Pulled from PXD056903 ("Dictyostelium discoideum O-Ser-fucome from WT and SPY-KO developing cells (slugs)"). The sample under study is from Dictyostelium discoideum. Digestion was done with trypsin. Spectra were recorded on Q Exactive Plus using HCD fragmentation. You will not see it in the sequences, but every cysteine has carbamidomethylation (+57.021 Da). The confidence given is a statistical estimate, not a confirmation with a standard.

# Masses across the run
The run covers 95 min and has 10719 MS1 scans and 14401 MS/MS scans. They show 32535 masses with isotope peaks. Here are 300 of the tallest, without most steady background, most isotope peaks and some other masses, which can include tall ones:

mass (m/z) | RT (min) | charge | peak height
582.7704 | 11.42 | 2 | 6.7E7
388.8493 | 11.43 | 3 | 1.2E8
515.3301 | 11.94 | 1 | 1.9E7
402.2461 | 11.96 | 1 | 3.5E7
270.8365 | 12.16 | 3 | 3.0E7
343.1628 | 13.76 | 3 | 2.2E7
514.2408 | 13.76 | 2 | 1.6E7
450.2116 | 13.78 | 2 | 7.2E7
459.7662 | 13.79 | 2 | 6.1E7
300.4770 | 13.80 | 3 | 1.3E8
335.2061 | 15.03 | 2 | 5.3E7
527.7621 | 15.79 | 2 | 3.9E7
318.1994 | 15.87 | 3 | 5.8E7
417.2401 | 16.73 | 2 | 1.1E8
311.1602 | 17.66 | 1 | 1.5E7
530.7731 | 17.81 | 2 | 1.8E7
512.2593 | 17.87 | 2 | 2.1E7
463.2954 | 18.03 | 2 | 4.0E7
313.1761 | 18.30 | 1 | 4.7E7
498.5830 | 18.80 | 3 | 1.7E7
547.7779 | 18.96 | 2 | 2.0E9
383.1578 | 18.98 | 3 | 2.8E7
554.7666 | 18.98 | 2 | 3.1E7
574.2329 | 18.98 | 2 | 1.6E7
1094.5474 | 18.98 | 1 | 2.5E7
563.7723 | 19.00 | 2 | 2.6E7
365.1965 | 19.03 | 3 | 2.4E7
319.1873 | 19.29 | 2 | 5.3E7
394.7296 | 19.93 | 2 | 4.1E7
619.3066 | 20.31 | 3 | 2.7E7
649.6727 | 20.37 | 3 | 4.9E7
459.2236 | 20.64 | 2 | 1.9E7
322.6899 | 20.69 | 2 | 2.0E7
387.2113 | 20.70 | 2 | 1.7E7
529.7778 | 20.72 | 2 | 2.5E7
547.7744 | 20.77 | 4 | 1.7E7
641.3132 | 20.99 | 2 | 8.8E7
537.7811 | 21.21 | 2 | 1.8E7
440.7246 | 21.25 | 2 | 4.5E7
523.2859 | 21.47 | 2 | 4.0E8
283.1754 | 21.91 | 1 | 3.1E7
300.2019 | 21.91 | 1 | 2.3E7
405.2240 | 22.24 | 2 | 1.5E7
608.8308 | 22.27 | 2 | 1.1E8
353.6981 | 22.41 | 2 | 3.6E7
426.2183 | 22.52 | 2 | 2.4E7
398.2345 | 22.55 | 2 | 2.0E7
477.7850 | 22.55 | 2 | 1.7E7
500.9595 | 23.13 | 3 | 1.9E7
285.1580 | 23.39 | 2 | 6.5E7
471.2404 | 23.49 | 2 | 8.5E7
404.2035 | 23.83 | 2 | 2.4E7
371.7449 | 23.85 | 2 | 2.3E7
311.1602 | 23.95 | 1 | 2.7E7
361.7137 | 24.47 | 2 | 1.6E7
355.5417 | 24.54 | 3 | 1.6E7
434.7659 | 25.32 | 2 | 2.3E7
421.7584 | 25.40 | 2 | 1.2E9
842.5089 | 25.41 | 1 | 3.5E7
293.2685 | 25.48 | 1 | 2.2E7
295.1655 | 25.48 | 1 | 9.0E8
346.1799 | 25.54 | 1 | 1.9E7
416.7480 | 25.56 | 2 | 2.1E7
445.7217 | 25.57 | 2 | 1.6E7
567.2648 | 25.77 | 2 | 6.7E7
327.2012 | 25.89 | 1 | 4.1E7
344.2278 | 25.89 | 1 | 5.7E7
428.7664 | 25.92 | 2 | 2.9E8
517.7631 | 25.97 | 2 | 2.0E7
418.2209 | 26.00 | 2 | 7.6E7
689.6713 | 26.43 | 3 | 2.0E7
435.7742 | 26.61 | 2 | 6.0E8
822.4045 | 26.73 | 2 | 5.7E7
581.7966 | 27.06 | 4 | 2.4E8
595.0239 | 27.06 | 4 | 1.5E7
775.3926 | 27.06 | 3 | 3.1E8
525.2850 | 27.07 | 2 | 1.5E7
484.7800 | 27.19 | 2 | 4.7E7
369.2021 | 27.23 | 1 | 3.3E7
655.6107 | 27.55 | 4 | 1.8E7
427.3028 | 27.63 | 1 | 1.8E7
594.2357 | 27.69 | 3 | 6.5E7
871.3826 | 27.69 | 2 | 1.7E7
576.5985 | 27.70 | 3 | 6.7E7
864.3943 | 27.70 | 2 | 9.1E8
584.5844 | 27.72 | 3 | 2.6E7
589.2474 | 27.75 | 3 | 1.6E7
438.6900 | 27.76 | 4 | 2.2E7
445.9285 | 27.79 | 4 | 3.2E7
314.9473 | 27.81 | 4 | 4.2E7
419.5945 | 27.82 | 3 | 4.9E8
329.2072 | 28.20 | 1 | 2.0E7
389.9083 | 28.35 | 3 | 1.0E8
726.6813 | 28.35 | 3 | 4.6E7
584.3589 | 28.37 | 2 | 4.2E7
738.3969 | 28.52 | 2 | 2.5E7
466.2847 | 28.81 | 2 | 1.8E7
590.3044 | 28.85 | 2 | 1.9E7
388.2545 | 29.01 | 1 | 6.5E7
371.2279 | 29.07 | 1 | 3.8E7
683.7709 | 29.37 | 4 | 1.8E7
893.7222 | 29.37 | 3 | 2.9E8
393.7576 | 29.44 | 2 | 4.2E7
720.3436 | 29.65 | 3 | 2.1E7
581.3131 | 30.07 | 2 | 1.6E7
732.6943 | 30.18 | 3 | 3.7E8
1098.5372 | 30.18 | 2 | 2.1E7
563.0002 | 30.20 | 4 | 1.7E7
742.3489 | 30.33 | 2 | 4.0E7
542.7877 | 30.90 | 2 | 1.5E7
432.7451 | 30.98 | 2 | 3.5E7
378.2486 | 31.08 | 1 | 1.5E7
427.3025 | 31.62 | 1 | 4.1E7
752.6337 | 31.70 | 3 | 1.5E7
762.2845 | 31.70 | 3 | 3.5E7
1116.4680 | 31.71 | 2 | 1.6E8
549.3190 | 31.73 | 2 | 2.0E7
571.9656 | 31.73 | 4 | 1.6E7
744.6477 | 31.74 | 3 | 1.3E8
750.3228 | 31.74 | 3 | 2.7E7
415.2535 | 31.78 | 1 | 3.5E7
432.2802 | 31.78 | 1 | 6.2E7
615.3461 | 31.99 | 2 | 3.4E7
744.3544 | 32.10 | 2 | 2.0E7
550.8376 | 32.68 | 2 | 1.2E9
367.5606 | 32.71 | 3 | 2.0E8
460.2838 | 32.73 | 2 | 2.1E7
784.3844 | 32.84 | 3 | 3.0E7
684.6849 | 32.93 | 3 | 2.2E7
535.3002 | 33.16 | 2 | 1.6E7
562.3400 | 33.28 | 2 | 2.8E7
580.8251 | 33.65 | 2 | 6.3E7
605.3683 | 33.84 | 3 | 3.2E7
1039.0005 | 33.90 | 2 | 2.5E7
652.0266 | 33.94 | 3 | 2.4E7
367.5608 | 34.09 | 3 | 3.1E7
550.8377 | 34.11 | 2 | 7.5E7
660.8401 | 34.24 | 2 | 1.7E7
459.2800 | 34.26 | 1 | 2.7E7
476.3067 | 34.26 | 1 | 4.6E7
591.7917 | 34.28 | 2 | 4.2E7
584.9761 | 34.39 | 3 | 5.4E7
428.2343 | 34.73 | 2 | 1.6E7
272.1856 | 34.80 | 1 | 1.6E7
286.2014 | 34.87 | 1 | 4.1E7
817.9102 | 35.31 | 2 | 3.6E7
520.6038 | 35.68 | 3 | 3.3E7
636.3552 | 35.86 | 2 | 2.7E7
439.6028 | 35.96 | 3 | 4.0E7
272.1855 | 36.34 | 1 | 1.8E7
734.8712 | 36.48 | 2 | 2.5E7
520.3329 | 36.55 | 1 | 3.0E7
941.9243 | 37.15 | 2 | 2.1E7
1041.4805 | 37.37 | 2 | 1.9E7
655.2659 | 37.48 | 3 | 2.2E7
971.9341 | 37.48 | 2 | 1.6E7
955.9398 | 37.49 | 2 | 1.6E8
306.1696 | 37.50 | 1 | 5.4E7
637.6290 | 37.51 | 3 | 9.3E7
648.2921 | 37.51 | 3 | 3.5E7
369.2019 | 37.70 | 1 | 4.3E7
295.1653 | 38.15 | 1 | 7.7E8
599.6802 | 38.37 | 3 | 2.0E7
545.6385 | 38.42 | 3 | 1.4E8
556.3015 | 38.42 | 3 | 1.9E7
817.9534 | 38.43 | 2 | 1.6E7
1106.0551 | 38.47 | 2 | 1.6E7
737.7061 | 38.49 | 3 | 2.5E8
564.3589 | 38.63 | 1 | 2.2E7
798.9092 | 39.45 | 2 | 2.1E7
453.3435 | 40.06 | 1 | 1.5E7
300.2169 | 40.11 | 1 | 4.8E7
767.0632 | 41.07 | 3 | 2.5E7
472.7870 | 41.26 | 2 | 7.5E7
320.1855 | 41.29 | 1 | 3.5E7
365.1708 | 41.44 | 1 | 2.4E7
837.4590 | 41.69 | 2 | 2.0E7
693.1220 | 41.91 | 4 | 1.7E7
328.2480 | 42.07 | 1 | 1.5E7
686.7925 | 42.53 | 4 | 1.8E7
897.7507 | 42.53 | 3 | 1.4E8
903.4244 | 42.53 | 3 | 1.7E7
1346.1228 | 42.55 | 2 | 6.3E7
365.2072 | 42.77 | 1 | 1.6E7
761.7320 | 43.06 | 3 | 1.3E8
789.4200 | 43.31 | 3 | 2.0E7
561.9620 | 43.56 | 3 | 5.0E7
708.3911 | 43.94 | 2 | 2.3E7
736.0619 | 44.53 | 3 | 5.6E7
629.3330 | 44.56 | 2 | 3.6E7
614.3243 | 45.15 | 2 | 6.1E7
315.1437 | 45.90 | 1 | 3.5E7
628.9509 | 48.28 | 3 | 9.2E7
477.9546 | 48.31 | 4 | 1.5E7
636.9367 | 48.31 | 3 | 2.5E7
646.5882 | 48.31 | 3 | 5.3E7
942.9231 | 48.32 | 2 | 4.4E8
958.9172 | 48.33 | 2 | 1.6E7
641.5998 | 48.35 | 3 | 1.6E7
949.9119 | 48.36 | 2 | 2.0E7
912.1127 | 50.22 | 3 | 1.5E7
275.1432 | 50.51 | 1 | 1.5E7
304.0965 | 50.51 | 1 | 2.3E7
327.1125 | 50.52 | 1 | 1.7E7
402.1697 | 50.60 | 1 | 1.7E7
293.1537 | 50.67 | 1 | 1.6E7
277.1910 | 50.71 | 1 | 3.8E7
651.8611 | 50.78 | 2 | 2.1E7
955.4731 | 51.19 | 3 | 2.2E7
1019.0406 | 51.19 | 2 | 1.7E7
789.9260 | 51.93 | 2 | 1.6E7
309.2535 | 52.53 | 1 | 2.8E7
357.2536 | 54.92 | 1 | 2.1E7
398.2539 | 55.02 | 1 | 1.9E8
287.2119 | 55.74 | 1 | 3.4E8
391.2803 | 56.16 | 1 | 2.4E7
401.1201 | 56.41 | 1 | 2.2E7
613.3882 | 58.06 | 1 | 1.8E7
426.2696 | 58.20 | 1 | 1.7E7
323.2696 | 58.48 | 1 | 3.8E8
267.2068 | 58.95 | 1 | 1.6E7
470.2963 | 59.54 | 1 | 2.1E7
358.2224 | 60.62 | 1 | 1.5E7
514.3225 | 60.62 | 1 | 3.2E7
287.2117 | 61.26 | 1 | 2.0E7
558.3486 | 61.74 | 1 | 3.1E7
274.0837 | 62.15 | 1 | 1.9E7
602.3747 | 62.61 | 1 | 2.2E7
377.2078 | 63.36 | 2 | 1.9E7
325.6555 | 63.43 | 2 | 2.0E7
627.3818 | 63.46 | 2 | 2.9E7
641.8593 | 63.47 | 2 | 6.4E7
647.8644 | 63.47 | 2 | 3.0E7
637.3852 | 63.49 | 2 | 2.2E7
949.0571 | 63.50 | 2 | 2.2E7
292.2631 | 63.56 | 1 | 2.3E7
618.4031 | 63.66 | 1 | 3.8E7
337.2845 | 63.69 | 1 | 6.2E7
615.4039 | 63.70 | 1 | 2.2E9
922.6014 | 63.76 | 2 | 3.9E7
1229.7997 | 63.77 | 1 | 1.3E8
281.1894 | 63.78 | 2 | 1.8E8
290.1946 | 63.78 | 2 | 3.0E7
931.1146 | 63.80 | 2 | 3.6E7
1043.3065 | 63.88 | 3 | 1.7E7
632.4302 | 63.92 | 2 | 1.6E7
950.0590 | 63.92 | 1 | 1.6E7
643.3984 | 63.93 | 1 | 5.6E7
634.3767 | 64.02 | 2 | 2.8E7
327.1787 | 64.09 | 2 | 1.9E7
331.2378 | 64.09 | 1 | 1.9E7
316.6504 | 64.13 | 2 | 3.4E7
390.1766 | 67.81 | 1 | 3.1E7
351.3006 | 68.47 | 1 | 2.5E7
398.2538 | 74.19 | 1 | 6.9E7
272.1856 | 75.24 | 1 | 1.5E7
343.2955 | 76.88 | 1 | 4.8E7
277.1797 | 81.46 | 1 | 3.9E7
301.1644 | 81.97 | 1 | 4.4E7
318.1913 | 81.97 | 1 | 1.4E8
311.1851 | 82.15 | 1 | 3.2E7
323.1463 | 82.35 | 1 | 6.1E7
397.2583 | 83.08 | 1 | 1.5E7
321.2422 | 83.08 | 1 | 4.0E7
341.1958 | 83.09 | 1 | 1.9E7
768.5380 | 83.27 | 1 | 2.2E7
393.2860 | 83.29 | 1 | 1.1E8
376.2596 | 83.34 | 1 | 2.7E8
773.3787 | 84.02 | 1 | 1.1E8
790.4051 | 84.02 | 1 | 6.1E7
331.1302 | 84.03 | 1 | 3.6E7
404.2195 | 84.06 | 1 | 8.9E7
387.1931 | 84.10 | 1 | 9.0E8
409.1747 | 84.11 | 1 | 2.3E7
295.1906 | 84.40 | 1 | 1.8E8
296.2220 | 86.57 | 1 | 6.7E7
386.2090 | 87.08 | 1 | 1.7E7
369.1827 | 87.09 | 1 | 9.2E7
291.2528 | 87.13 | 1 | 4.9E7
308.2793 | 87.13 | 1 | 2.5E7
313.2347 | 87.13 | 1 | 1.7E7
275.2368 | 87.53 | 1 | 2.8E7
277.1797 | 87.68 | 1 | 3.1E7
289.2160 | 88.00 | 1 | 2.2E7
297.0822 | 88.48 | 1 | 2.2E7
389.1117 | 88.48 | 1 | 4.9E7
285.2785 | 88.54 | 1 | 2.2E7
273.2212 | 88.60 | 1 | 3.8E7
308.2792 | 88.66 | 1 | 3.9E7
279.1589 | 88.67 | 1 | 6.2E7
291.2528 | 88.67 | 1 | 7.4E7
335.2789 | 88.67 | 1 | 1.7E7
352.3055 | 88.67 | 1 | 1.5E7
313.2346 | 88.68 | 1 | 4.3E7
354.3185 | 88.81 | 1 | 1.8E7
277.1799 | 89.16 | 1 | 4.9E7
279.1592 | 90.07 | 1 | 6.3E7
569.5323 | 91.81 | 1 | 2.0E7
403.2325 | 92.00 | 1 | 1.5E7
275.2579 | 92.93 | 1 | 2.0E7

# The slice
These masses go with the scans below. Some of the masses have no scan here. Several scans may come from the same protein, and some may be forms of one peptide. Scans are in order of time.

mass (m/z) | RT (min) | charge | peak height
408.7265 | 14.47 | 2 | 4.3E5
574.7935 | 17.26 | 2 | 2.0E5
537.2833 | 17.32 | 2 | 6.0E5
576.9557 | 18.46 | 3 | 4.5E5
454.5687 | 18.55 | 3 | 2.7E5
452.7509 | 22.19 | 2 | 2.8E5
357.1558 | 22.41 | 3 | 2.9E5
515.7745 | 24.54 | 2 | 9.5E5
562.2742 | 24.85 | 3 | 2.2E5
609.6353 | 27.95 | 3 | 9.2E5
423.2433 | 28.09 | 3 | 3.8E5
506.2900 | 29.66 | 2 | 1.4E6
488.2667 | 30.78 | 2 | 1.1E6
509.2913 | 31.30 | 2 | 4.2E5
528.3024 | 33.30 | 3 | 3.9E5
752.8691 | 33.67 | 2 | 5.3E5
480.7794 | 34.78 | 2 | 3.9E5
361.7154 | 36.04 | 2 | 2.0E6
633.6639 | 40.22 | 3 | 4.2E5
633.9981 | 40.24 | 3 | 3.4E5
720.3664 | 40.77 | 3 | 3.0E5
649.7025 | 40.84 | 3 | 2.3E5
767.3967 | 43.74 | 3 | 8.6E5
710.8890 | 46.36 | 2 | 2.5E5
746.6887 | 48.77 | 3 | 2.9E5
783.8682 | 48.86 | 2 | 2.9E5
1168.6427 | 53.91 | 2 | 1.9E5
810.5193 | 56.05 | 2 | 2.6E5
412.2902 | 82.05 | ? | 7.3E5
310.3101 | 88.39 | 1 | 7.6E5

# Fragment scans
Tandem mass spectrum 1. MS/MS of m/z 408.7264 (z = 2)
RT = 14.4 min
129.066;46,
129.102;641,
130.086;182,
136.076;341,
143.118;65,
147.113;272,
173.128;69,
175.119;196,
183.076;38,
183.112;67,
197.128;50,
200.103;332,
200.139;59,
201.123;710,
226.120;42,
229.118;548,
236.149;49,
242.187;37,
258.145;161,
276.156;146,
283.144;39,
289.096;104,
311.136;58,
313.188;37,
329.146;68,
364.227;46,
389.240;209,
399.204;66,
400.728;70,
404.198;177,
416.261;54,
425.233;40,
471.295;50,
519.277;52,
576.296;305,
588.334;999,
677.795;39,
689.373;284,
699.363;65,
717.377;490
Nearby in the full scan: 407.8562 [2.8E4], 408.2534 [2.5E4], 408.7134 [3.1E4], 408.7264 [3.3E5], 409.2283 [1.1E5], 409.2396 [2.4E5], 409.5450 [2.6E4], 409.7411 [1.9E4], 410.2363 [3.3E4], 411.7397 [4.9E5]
Best candidate: VEAQIEK (98%)
Matched peaks: 129.102 [y1-H2O]; 130.086 [y1-NH3]; 147.113 [y1]; 200.103 [int(AQ)]; 201.123 [a2]; 229.118 [b2]; 258.145 [y2-H2O]; 276.156 [y2]; 311.136 [int(EAQ-H2O)]; 313.188 [int(AQI)]; 329.146 [int(EAQ)]; 389.240 [y3]; 588.334 [y5]; 699.363 [y6-H2O]; 717.377 [y6]

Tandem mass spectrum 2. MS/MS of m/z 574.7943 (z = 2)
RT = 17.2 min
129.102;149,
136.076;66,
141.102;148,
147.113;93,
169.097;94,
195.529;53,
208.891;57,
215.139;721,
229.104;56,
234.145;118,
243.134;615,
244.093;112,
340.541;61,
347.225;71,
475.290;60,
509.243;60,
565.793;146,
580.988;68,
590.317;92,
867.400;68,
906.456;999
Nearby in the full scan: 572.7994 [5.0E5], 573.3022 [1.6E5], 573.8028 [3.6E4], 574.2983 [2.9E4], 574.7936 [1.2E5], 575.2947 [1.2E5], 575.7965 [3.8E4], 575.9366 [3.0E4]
Best candidate: LESTQDQLSK (99%)
Matched peaks: 129.102 [y1-H2O]; 147.113 [y1]; 215.139 [a2]; 234.145 [y2]; 243.134 [b2]; 244.093 [int(QD)]; 347.225 [y3]; 475.290 [y4]; 509.243 [y9-H2O(2+)]; 565.793 [p-H2O(2+)]; 590.317 [y5]; 906.456 [y8]

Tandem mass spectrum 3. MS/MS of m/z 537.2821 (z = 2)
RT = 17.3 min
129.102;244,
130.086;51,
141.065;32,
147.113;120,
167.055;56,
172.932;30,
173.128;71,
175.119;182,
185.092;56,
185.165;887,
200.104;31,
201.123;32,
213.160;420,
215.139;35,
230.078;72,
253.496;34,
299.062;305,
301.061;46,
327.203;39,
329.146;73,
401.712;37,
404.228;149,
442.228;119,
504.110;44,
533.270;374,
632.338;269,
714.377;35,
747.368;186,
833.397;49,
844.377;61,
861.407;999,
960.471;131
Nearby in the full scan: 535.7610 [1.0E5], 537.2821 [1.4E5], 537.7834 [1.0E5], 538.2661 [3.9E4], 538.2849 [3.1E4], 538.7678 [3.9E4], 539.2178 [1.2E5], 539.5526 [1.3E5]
Best candidate: IVNDVETQR (99%)
Matched peaks: 175.119 [y1]; 185.165 [a2]; 213.160 [b2]; 230.078 [int(ND)]; 327.203 [b3]; 329.146 [int(VND)]; 404.228 [y3]; 442.228 [b4]; 533.270 [y4]; 632.338 [y5]; 747.368 [y6]; 844.377 [y7-NH3]; 861.407 [y7]; 960.471 [y8]

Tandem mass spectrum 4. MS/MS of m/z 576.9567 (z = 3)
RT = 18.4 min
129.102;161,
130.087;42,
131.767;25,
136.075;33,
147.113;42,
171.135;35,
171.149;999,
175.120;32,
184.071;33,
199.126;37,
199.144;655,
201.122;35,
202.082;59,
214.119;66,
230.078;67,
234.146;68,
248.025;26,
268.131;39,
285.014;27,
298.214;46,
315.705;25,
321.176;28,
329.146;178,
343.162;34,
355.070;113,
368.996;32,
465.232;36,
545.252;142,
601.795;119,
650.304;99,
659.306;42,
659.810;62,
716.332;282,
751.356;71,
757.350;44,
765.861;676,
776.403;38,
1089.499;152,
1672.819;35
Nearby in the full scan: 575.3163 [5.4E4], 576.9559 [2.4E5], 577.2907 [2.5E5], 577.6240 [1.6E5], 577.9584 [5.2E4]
Best candidate: VVVNDLGGSHTGQGSSSK (99%)
Matched peaks: 129.102 [y1-H2O]; 130.087 [y1-NH3]; 147.113 [y1]; 171.149 [a2]; 184.071 [int(GGS-H2O)]; 199.144 [b2]; 202.082 [int(GGS)]; 214.119 [int(VN)]; 230.078 [int(ND)]; 234.146 [y2]; 298.214 [b3]; 321.176 [y3]; 329.146 [int(VND)]; 343.162 [int(NDL)]; 465.232 [y5]; 545.252 [y12(2+)]; 601.795 [y13(2+)]; 650.304 [y7]; 659.306 [y14(2+)]; 659.810 [y14(2+)+i]; 716.332 [y15(2+)]; 751.356 [y8]; 757.350 [y16-NH3(2+)]; 765.861 [y16(2+)]; 1089.499 [y12]

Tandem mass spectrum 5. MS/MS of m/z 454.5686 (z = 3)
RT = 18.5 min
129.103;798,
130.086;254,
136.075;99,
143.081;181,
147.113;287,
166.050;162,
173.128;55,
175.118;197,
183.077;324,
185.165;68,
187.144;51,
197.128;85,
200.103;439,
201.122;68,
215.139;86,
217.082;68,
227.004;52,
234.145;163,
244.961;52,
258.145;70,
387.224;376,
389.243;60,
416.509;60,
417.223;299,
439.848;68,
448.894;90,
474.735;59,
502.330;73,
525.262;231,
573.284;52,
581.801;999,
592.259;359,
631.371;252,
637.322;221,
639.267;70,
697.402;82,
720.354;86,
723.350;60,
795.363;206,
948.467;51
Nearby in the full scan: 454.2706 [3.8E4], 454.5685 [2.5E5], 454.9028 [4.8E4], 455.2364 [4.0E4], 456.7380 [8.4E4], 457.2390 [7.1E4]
Best candidate: AQITDLKDENSK (99%)
Matched peaks: 129.103 [y1-H2O]; 130.086 [y1-NH3]; 147.113 [y1]; 183.077 [b2-NH3]; 187.144 [int(IT-CO)]; 197.128 [int(IT-H2O)]; 200.103 [b2]; 215.139 [int(IT)]; 217.082 [int(TD)]; 234.145 [y2]; 417.223 [y7(2+)]; 448.894 [p-NH3(3+)]; 474.735 [y8(2+)]; 525.262 [y9(2+)]; 573.284 [y10-NH3(2+)]; 581.801 [y10(2+)]; 592.259 [y5]; 637.322 [y11-NH3(2+)]; 720.354 [y6]; 948.467 [y8]

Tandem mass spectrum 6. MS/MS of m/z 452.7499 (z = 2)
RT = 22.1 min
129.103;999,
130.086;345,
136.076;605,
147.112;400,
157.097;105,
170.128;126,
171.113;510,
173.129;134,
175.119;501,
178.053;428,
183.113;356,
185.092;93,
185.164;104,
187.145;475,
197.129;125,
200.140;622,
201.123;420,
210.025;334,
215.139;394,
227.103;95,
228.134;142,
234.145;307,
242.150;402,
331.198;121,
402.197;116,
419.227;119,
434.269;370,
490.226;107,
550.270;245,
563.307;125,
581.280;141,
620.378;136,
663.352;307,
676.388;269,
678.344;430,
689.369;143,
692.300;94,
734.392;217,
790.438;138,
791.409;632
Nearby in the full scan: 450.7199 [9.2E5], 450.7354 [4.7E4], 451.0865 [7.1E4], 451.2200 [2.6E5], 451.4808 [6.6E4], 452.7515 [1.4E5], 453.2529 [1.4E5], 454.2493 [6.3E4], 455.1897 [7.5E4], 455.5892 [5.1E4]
Best candidate: LGALMQGSK (99%)
Matched peaks: 129.103 [y1-H2O]; 130.086 [y1-NH3]; 147.112 [y1]; 171.113 [b2]; 234.145 [y2]; 242.150 [b3]; 402.197 [y4-NH3]; 419.227 [y4]; 550.270 [y5]; 663.352 [y6]; 734.392 [y7]; 791.409 [y8]

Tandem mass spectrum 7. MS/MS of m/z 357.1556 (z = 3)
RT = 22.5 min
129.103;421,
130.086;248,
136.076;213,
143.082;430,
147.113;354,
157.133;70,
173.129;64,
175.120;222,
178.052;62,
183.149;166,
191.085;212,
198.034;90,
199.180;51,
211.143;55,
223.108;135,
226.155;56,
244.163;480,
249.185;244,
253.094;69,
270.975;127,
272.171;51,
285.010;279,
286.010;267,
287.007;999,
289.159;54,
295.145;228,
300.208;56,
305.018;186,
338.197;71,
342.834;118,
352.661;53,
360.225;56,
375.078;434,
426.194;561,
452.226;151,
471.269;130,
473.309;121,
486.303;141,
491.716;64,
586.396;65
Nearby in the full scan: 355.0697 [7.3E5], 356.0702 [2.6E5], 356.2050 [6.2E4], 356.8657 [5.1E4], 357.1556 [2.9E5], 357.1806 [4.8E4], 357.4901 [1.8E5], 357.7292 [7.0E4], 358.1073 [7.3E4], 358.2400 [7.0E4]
Best candidate: SMFDHYNR (99%)
Matched peaks: 136.076 [immonium Y]; 175.120 [y1]; 191.085 [a2]; 289.159 [y2]; 295.145 [y4(2+)]; 352.661 [y5(2+)]; 426.194 [y6(2+)]; 452.226 [y3]; 491.716 [y7(2+)]

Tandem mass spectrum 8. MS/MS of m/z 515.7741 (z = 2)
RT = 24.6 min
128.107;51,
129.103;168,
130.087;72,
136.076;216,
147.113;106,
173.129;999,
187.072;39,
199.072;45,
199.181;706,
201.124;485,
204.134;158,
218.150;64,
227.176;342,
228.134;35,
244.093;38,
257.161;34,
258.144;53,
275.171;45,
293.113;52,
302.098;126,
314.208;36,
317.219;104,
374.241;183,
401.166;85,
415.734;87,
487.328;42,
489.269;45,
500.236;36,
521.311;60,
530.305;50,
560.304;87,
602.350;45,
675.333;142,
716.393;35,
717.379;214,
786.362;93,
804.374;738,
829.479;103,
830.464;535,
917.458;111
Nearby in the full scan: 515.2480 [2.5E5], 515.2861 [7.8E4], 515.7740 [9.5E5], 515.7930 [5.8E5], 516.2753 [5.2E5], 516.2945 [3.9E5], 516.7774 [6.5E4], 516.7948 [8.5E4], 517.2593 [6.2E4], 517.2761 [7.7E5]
Best candidate: IIEDADGLGK (99%)
Matched peaks: 129.103 [y1-H2O]; 130.087 [y1-NH3]; 147.113 [y1]; 187.072 [int(DA)]; 199.181 [a2]; 204.134 [y2]; 227.176 [b2]; 228.134 [int(GLG)]; 244.093 [int(ADG)]; 302.098 [int(DAD)]; 317.219 [y3]; 374.241 [y4]; 489.269 [y5]; 560.304 [y6]; 675.333 [y7]; 786.362 [y8-H2O]; 804.374 [y8]; 917.458 [y9]

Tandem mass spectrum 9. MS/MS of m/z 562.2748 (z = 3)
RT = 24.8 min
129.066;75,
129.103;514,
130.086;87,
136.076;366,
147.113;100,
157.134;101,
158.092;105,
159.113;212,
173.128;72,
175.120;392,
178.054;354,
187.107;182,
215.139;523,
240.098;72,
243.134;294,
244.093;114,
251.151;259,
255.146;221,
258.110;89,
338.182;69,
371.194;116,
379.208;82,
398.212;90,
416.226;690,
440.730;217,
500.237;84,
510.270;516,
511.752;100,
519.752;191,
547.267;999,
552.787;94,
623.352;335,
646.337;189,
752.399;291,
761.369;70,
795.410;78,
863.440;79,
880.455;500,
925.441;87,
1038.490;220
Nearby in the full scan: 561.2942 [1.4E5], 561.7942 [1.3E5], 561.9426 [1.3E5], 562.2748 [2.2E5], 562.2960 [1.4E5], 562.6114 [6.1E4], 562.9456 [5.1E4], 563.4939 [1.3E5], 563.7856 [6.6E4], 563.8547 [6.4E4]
Best candidate: LHQSTIDQDVMGSPR isolated at M+1 (99%)
Matched peaks: 158.092 [y1-NH3]; 175.120 [y1]; 251.151 [b2]; 255.146 [y2-NH3]; 379.208 [b3]; 398.212 [y4-H2O]; 416.226 [y4]; 519.752 [b9(2+)]; 547.267 [y5]; 646.337 [y6]; 761.369 [y7]; 795.410 [b7]; 1038.490 [b9]

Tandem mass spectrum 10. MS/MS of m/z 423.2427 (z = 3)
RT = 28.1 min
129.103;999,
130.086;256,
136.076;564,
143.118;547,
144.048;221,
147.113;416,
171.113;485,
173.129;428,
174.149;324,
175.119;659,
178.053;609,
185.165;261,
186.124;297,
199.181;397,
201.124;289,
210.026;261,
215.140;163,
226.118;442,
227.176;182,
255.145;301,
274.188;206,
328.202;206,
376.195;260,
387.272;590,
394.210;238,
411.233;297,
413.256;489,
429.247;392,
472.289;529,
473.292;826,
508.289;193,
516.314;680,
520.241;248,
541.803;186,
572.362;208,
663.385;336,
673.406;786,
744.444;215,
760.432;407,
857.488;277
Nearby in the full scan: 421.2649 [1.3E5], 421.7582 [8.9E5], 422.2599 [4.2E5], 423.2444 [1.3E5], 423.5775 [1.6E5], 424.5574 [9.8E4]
Best candidate: GKPQPPFEIVR (99%)
Matched peaks: 175.119 [y1]; 186.124 [b2]; 274.188 [y2]; 387.272 [y3]; 394.210 [b4-NH3]; 411.233 [b4]; 429.247 [y7(2+)]; 508.289 [b5]; 516.314 [y4]; 541.803 [y9(2+)]; 663.385 [y5]; 760.432 [y6]; 857.488 [y7]

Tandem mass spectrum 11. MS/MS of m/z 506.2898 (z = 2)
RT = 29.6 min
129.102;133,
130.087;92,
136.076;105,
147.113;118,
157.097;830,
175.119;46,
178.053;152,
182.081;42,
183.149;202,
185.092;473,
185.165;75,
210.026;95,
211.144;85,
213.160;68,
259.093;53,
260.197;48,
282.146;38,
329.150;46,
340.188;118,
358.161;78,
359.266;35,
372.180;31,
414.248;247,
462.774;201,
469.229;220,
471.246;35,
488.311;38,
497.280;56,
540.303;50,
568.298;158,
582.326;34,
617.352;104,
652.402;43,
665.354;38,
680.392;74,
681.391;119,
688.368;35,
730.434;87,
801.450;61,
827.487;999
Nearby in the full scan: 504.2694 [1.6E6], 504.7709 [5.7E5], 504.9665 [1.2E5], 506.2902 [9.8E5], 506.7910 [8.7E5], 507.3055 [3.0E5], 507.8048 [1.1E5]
Best candidate: SPPIEEVIK (99%)
Matched peaks: 129.102 [y1-H2O]; 130.087 [y1-NH3]; 147.113 [y1]; 157.097 [a2]; 183.149 [int(PI-CO)]; 185.092 [b2]; 185.165 [int(VI-CO)]; 211.144 [int(PI)]; 213.160 [int(VI)]; 259.093 [int(EE)]; 260.197 [y2]; 282.146 [b3]; 340.188 [int(PIE)]; 358.161 [int(EEV)]; 359.266 [y3]; 372.180 [int(IEE)]; 414.248 [y7(2+)]; 462.774 [y8(2+)]; 469.229 [int(PIEE)]; 471.246 [int(IEEV)]; 488.311 [y4]; 497.280 [p-H2O(2+)]; 568.298 [int(PIEEV)]; 617.352 [y5]; 665.354 [int(PPIEEV)]; 730.434 [y6]; 827.487 [y7]

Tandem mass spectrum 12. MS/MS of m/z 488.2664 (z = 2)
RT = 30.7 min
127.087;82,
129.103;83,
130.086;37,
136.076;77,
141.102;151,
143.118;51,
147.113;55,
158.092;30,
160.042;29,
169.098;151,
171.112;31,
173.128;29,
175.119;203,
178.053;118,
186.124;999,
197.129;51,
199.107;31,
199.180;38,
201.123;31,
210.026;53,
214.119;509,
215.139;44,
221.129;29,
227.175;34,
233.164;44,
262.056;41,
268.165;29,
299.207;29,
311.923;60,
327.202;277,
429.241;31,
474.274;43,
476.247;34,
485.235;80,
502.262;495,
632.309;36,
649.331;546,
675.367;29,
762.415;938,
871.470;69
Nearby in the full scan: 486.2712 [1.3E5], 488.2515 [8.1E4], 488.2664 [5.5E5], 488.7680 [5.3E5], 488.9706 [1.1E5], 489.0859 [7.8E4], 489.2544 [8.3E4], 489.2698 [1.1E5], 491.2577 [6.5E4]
Best candidate: NVLFPTER (99%)
Matched peaks: 158.092 [y1-NH3]; 171.112 [int(PT-CO)]; 175.119 [y1]; 186.124 [a2]; 199.107 [int(PT)]; 214.119 [b2]; 299.207 [a3]; 327.202 [b3]; 474.274 [b4]; 485.235 [y4-NH3]; 502.262 [y4]; 632.309 [y5-NH3]; 649.331 [y5]; 762.415 [y6]

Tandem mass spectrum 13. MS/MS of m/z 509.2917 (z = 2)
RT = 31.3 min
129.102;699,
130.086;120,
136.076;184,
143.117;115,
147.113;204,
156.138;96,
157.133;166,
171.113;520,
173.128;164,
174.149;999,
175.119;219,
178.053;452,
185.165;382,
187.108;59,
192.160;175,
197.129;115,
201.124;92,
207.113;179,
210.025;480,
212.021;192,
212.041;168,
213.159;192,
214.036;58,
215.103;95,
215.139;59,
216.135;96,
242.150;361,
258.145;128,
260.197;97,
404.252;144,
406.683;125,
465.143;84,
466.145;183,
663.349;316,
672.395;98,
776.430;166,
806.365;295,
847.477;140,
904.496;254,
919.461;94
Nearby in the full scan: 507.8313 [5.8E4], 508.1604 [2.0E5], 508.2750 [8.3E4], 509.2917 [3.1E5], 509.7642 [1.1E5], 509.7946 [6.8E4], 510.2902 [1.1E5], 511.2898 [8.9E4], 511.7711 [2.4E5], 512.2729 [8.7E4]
Against scan 6, the neutral mass is about 113.08 Da heavier. Shared peaks include that scan's b2 and b3. Shifted by that mass: scan 6's y1 to 260.197 (y2 here), y5 to 663.349 (y6 here), y6 to 776.430 (y7 here), y7 to 847.477 (y8 here), y8 to 904.496 (y9 here).
Best candidate: LGALMQGSKL (99%)
Matched peaks: 143.117 [a2]; 171.113 [b2]; 242.150 [b3]; 258.145 [y5-NH3(2+)]; 260.197 [y2]; 404.252 [y4]; 663.349 [y6]; 776.430 [y7]; 847.477 [y8]; 904.496 [y9]

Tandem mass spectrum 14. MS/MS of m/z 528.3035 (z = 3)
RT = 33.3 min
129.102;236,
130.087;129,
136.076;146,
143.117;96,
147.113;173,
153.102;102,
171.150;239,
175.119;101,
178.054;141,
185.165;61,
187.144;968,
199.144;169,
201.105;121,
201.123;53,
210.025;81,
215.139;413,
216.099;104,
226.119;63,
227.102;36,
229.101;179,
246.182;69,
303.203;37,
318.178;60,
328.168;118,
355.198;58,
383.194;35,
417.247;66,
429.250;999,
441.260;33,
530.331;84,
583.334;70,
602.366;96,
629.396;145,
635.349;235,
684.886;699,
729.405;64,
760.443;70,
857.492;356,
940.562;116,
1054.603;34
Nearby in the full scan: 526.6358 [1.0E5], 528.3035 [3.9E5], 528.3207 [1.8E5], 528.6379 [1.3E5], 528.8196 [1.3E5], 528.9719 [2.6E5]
Best candidate: TLVSQNPYHALLVK (90%)
Matched peaks: 129.102 [y1-H2O]; 130.087 [y1-NH3]; 136.076 [immonium Y]; 147.113 [y1]; 187.144 [a2]; 215.139 [b2]; 216.099 [int(SQ)]; 246.182 [y2]; 635.349 [y11(2+)]; 684.886 [y12(2+)]; 940.562 [y8]; 1054.603 [y9]

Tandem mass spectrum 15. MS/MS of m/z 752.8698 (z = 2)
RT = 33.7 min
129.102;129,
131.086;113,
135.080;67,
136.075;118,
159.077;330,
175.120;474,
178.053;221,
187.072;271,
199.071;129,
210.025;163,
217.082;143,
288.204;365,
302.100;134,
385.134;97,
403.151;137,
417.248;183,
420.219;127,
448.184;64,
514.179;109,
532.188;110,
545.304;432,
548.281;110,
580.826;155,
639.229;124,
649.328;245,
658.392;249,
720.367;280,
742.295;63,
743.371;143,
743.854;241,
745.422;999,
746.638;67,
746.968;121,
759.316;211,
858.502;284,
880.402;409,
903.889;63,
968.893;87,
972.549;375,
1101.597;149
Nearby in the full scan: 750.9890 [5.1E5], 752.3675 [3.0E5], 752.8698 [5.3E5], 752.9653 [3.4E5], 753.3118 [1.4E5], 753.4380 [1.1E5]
Best candidate: DADTENLSIQEIR isolated at M+1 (99%)
Matched peaks: 159.077 [a2]; 175.120 [y1]; 187.072 [b2]; 199.071 [int(DT-H2O)]; 217.082 [int(DT)]; 288.204 [y2]; 302.100 [b3]; 385.134 [b4-H2O]; 403.151 [b4]; 417.248 [y3]; 514.179 [b5-H2O]; 532.188 [b5]; 545.304 [y4]; 658.392 [y5]; 742.295 [b7-NH3]; 743.371 [p-H2O(2+)]; 743.854 [p-NH3(2+)]; 745.422 [y6]; 759.316 [b7]; 858.502 [y7]; 972.549 [y8]; 1101.597 [y9]

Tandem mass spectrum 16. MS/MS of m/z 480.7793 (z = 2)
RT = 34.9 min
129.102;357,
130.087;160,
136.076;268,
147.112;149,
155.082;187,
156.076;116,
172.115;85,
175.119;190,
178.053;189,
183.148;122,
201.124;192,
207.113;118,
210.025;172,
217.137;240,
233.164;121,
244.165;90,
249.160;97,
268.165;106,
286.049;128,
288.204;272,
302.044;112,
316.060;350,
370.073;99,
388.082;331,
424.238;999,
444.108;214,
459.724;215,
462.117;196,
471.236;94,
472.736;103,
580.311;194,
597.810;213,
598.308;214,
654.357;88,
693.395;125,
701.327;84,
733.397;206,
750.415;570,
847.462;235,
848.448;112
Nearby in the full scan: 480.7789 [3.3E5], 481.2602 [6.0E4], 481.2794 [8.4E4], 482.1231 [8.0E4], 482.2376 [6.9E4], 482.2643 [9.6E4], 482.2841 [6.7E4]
Best candidate: IPGLYEIR (99%)
Matched peaks: 136.076 [immonium Y]; 155.082 [int(PG)]; 175.119 [y1]; 183.148 [a2]; 268.165 [b3]; 288.204 [y2]; 424.238 [y7(2+)]; 580.311 [y4]; 693.395 [y5]; 750.415 [y6]; 847.462 [y7]

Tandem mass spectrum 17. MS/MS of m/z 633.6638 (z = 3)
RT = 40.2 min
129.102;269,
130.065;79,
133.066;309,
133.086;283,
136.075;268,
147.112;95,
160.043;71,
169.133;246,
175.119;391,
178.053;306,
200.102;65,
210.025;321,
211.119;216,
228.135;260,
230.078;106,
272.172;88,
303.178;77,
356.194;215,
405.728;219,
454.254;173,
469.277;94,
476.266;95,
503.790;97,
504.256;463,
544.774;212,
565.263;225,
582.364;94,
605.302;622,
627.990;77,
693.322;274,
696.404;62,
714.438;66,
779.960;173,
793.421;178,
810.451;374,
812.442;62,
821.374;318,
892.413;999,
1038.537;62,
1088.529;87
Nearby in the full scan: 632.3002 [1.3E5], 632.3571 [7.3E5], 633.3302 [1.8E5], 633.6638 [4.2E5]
Best candidate: VQQLLNNPVAQQMMQR isolated at M+1 (99%)
Matched peaks: 175.119 [y1]; 200.102 [int(AQ)]; 228.135 [b2]; 303.178 [y2]; 356.194 [b3]; 469.277 [b4]; 544.774 [y9(2+)]; 565.263 [y4]; 582.364 [b5]; 693.322 [y5]; 696.404 [b6]; 793.421 [b7-NH3]; 810.451 [b7]; 821.374 [y6]; 892.413 [y7]; 1088.529 [y9]

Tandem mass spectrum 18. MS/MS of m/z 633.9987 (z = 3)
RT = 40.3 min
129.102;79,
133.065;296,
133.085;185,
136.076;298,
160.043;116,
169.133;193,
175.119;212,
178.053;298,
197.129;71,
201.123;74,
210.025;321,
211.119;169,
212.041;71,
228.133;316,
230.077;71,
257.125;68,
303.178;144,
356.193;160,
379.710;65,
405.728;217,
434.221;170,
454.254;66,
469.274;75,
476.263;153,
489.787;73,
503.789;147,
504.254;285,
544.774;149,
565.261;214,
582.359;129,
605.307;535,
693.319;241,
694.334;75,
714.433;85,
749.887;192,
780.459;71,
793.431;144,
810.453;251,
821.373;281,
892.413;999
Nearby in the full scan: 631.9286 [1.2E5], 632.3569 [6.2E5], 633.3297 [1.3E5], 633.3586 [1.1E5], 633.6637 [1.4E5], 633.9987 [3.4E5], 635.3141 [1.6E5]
Best candidate: VQQLLNNPVAQQMMQR isolated at M+2 (99%)
Matched peaks: 169.133 [int(PV-CO)]; 175.119 [y1]; 197.129 [int(PV)]; 228.133 [b2]; 257.125 [int(QQ)]; 303.178 [y2]; 356.193 [b3]; 434.221 [y3]; 469.274 [b4]; 544.774 [y9(2+)]; 565.261 [y4]; 582.359 [b5]; 693.319 [y5]; 793.431 [b7-NH3]; 810.453 [b7]; 821.373 [y6]; 892.413 [y7]

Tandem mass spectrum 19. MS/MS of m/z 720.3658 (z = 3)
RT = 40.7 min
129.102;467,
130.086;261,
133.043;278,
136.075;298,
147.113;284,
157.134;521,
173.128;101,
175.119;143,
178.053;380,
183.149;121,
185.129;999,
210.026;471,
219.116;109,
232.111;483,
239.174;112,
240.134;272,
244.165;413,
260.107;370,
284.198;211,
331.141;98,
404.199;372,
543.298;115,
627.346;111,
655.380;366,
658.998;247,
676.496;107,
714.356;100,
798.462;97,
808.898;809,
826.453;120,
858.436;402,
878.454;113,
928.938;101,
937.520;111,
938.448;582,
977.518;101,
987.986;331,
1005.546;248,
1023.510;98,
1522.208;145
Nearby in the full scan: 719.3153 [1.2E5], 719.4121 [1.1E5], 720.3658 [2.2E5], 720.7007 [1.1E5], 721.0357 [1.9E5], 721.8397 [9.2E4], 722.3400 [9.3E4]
Best candidate: IAVCVGTVVDDERLLDCPK (90%)
Matched peaks: 129.102 [y1-H2O]; 130.086 [y1-NH3]; 133.043 [immonium C(cam)]; 147.113 [y1]; 157.134 [a2]; 185.129 [b2]; 232.111 [int(VC-CO)]; 244.165 [y2]; 260.107 [int(VC)]; 284.198 [b3]; 331.141 [int(AVC)]; 404.199 [y3]; 543.298 [b5]; 658.998 [y17(3+)]; 714.356 [p-H2O(3+)]; 808.898 [y14(2+)]; 858.436 [y15(2+)]; 878.454 [b16(2+)]; 938.448 [y16(2+)]; 987.986 [y17(2+)]; 1023.510 [y18(2+)]

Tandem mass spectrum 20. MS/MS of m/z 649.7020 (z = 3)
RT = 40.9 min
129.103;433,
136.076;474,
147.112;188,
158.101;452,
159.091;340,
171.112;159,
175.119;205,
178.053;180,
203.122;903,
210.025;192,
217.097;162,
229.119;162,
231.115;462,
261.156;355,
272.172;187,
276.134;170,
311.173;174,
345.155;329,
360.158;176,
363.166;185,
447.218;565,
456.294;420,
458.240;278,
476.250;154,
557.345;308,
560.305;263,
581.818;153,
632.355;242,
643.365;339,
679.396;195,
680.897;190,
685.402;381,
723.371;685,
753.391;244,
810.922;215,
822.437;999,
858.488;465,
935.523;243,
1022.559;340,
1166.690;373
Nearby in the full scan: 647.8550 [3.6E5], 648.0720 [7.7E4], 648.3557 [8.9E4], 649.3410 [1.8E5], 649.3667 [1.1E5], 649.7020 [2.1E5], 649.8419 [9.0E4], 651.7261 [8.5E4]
Best candidate: MVELLGHPTIAVQTPALR isolated at M+1 (99%)
Matched peaks: 175.119 [y1]; 203.122 [a2]; 231.115 [b2]; 360.158 [b3]; 456.294 [y4]; 557.345 [y5]; 581.818 [b11(2+)]; 643.365 [p-H2O(3+)]; 680.897 [y13(2+)]; 685.402 [y6]; 858.488 [y16(2+)]; 1166.690 [y11]

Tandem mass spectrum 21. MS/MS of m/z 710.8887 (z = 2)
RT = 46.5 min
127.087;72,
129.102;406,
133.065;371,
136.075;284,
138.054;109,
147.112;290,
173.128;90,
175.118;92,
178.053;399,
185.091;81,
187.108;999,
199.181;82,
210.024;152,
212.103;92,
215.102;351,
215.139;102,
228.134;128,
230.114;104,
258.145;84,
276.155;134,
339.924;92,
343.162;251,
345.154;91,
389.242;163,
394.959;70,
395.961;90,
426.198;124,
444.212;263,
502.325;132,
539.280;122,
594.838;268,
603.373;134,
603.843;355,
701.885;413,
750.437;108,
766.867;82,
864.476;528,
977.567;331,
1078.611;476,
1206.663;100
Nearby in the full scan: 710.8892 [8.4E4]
Best candidate: DVQTLNFTLLEK (99%)
Matched peaks: 129.102 [y1-H2O]; 147.112 [y1]; 187.108 [a2]; 212.103 [int(QT-H2O)]; 215.102 [b2]; 215.139 [int(TL)]; 228.134 [int(VQ)]; 230.114 [int(QT)]; 258.145 [y2-H2O]; 276.155 [y2]; 343.162 [b3]; 389.242 [y3]; 426.198 [b4-H2O]; 444.212 [b4]; 502.325 [y4]; 539.280 [b5-H2O]; 594.838 [y10-H2O(2+)]; 603.373 [y5]; 603.843 [y10(2+)]; 701.885 [p-H2O(2+)]; 750.437 [y6]; 864.476 [y7]; 977.567 [y8]; 1078.611 [y9]; 1206.663 [y10]

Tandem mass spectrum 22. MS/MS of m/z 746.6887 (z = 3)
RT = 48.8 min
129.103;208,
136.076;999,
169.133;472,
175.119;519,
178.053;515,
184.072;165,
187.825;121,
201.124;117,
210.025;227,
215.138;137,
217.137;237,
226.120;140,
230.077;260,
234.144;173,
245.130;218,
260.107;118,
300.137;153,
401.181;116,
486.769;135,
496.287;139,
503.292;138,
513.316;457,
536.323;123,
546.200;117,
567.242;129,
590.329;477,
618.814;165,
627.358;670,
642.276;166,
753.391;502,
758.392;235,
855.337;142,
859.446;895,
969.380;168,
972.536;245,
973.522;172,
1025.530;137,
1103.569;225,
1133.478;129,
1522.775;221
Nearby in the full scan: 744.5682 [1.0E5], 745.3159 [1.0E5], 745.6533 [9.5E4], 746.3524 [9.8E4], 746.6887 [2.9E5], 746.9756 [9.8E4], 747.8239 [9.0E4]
Best candidate: LMSDPAMMQQMITMNPQLR isolated at M+2 (90%)
Matched peaks: 175.119 [y1]; 217.137 [a2]; 245.130 [b2]; 300.137 [int(PAM)]; 486.769 [y8(2+)]; 496.287 [y4-NH3]; 513.316 [y4]; 627.358 [y5]; 758.392 [y6]; 859.446 [y7]; 972.536 [y8]; 1103.569 [y9]; 1133.478 [b10]

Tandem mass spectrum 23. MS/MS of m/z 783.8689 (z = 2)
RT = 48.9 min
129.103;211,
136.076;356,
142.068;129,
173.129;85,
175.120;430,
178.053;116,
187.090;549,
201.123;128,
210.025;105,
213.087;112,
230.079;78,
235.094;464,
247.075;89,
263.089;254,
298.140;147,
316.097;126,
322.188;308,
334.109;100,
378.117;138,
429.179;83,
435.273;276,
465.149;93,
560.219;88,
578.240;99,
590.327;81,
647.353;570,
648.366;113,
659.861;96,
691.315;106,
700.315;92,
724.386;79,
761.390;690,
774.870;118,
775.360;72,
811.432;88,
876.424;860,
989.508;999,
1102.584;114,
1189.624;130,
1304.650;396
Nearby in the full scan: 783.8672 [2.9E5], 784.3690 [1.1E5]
Best candidate: MMDSLLDNPDIFR (99%)
Matched peaks: 173.129 [int(SL-CO)]; 175.120 [y1]; 201.123 [int(SL)]; 213.087 [int(PD)]; 230.079 [int(DN)]; 235.094 [a2]; 247.075 [int(MD)]; 263.089 [b2]; 316.097 [int(MDS-H2O)]; 322.188 [y2]; 334.109 [int(MDS)]; 378.117 [b3]; 435.273 [y3]; 465.149 [b4]; 560.219 [b5-H2O]; 647.353 [y5]; 691.315 [b6]; 761.390 [y6]; 774.870 [p-H2O(2+)]; 775.360 [p-NH3(2+)]; 876.424 [y7]; 989.508 [y8]; 1102.584 [y9]; 1189.624 [y10]; 1304.650 [y11]

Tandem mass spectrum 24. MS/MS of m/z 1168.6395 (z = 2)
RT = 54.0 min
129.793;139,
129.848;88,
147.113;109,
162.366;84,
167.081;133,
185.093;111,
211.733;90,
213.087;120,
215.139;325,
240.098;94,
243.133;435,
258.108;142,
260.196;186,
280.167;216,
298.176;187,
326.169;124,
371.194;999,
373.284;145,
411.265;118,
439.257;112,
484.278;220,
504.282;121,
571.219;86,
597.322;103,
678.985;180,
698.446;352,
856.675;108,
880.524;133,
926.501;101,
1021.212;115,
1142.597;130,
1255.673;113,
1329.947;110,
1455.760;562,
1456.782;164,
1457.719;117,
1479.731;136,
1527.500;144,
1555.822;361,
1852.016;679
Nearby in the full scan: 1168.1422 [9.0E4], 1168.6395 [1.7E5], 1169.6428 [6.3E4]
Best candidate: LEQLPSLVAEINSENPDLILK isolated at M+1 (99%)
Matched peaks: 147.113 [y1]; 167.081 [int(PS-H2O)]; 185.093 [int(PS)]; 213.087 [int(PD)]; 215.139 [a2]; 240.098 [int(EQ-H2O)]; 243.133 [b2]; 258.108 [int(EQ)]; 260.196 [y2]; 280.167 [int(LPS-H2O)]; 298.176 [int(LPS)]; 326.169 [int(PDL)]; 371.194 [b3]; 373.284 [y3]; 439.257 [int(PDLI)]; 484.278 [b4]; 597.322 [int(PSLVAE)]; 698.446 [y6]; 880.524 [b8]; 926.501 [y17(2+)]; 1142.597 [y10]; 1255.673 [y11]; 1455.760 [y13]; 1852.016 [y17]

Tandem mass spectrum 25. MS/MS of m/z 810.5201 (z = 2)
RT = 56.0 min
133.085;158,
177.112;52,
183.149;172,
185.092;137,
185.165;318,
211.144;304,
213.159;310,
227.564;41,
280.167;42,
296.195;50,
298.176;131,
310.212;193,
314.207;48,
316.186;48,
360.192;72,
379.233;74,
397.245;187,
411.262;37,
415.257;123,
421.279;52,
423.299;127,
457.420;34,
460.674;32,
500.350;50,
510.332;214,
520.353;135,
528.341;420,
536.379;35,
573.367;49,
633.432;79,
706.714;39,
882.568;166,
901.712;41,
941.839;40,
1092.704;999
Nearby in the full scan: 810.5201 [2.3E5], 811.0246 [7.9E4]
Best candidate: VITTLPLPLVIIEAK (90%)
Matched peaks: 183.149 [int(LP-CO)]; 185.165 [a2]; 211.144 [int(LP)]; 213.159 [b2]; 296.195 [b3-H2O]; 298.176 [int(ITT-H2O)]; 310.212 [int(PLV)]; 314.207 [b3]; 316.186 [int(ITT)]; 397.245 [b4-H2O]; 415.257 [b4]; 421.279 [int(LPLP)]; 423.299 [int(LPLV)]; 510.332 [b5-H2O]; 520.353 [int(PLPLV)]; 528.341 [b5]; 536.379 [int(PLVII)]; 573.367 [y5]; 633.432 [int(PLPLVI)]; 882.568 [y8]; 1092.704 [y10]

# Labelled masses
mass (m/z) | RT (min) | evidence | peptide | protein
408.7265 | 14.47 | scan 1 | VEAQIEK | cbpE
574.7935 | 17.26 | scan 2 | LESTQDQLSK | Uncharacterized protein (Q555G2)
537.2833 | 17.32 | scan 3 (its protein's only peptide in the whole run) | IVNDVETQR | Large ribosomal subunit protein mL52 (Q54YK4) (rests on one peptide)
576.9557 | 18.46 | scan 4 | VVVNDLGGSHTGQGSSSK | mfeA
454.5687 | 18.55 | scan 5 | AQITDLKDENSK | Uncharacterized protein (Q555G2)
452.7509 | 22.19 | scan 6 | LGALMQGSK | mfeA
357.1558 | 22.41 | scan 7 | SMFDHYNR | cbpE
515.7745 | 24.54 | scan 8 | IIEDADGLGK | DDB_G0272318
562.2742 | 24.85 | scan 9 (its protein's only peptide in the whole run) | LHQSTIDQDVMGSPR isolated at M+1 | atxn2 (rests on one peptide)
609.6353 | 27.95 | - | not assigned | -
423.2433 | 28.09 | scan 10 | GKPQPPFEIVR | DDB_G0272318
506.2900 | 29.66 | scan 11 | SPPIEEVIK | DDB_G0272318
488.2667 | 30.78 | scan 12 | NVLFPTER | cxdA
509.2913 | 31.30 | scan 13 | LGALMQGSKL | mfeA
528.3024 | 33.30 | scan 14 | TLVSQNPYHALLVK | rpl18
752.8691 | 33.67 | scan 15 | DADTENLSIQEIR isolated at M+1 | cbpE
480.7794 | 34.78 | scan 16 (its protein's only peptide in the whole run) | IPGLYEIR | SKICH domain-containing protein (Q86AC9) (rests on one peptide)
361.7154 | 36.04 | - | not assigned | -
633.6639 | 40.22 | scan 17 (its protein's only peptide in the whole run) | VQQLLNNPVAQQMMQR isolated at M+1 | ubqln (rests on one peptide)
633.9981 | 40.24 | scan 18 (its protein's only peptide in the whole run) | VQQLLNNPVAQQMMQR isolated at M+2 | ubqln (rests on one peptide)
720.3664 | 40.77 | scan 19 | IAVCVGTVVDDERLLDCPK | rpl18
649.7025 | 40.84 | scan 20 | MVELLGHPTIAVQTPALR isolated at M+1 | DDB_G0272318
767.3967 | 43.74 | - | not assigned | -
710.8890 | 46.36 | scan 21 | DVQTLNFTLLEK | Uncharacterized protein (Q555G2)
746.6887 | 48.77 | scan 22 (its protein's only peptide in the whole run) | LMSDPAMMQQMITMNPQLR isolated at M+2 | ubqln (rests on one peptide)
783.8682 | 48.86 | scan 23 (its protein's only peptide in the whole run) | MMDSLLDNPDIFR | ubqln (rests on one peptide)
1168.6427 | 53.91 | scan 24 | LEQLPSLVAEINSENPDLILK isolated at M+1 | DDB_G0272318
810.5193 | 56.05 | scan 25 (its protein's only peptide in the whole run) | VITTLPLPLVIIEAK | atxn2 (rests on one peptide)
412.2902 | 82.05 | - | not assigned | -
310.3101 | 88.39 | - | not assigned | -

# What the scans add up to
- Scans 1, 7 and 15: 3 peptides of Calcium-binding protein E (cbpE, Q869S9). These scans cover residues 4-10 and 47-67 of its 180 residues.
- Scans 2, 5 and 21: 3 peptides of Uncharacterized protein (DDB_G0274893, Q555G2). These scans cover residues 43-54, 203-212 and 537-548 of its 915 residues.
- Scans 4, 6 and 13: 3 peptides of Peroxisomal multifunctional enzyme A (mfeA, Q9NKW1). These scans cover residues 34-51 and 432-441 of its 441 residues.
- Scans 8, 10, 11, 20 and 24: 5 peptides of Importin subunit alpha-B (DDB_G0272318, Q76P29). These scans cover residues 66-86, 100-108, 228-238, 286-303 and 454-463 of its 516 residues.
- Scans 9 and 25: 2 peptides of Ataxin-2 homolog (atxn2, Q55DE7). These scans cover residues 141-155 and 481-495 of its 1103 residues.
- Scans 14 and 19: 2 peptides of Large ribosomal subunit protein eL18 (rpl18, Q54VZ4). These scans cover residues 17-30 and 78-96 of its 181 residues.
- Scans 17, 18, 22 and 23: 3 peptides of Ubiquilin (ubqln, Q9NIF3). These scans cover residues 121-133 and 343-377 of its 523 residues.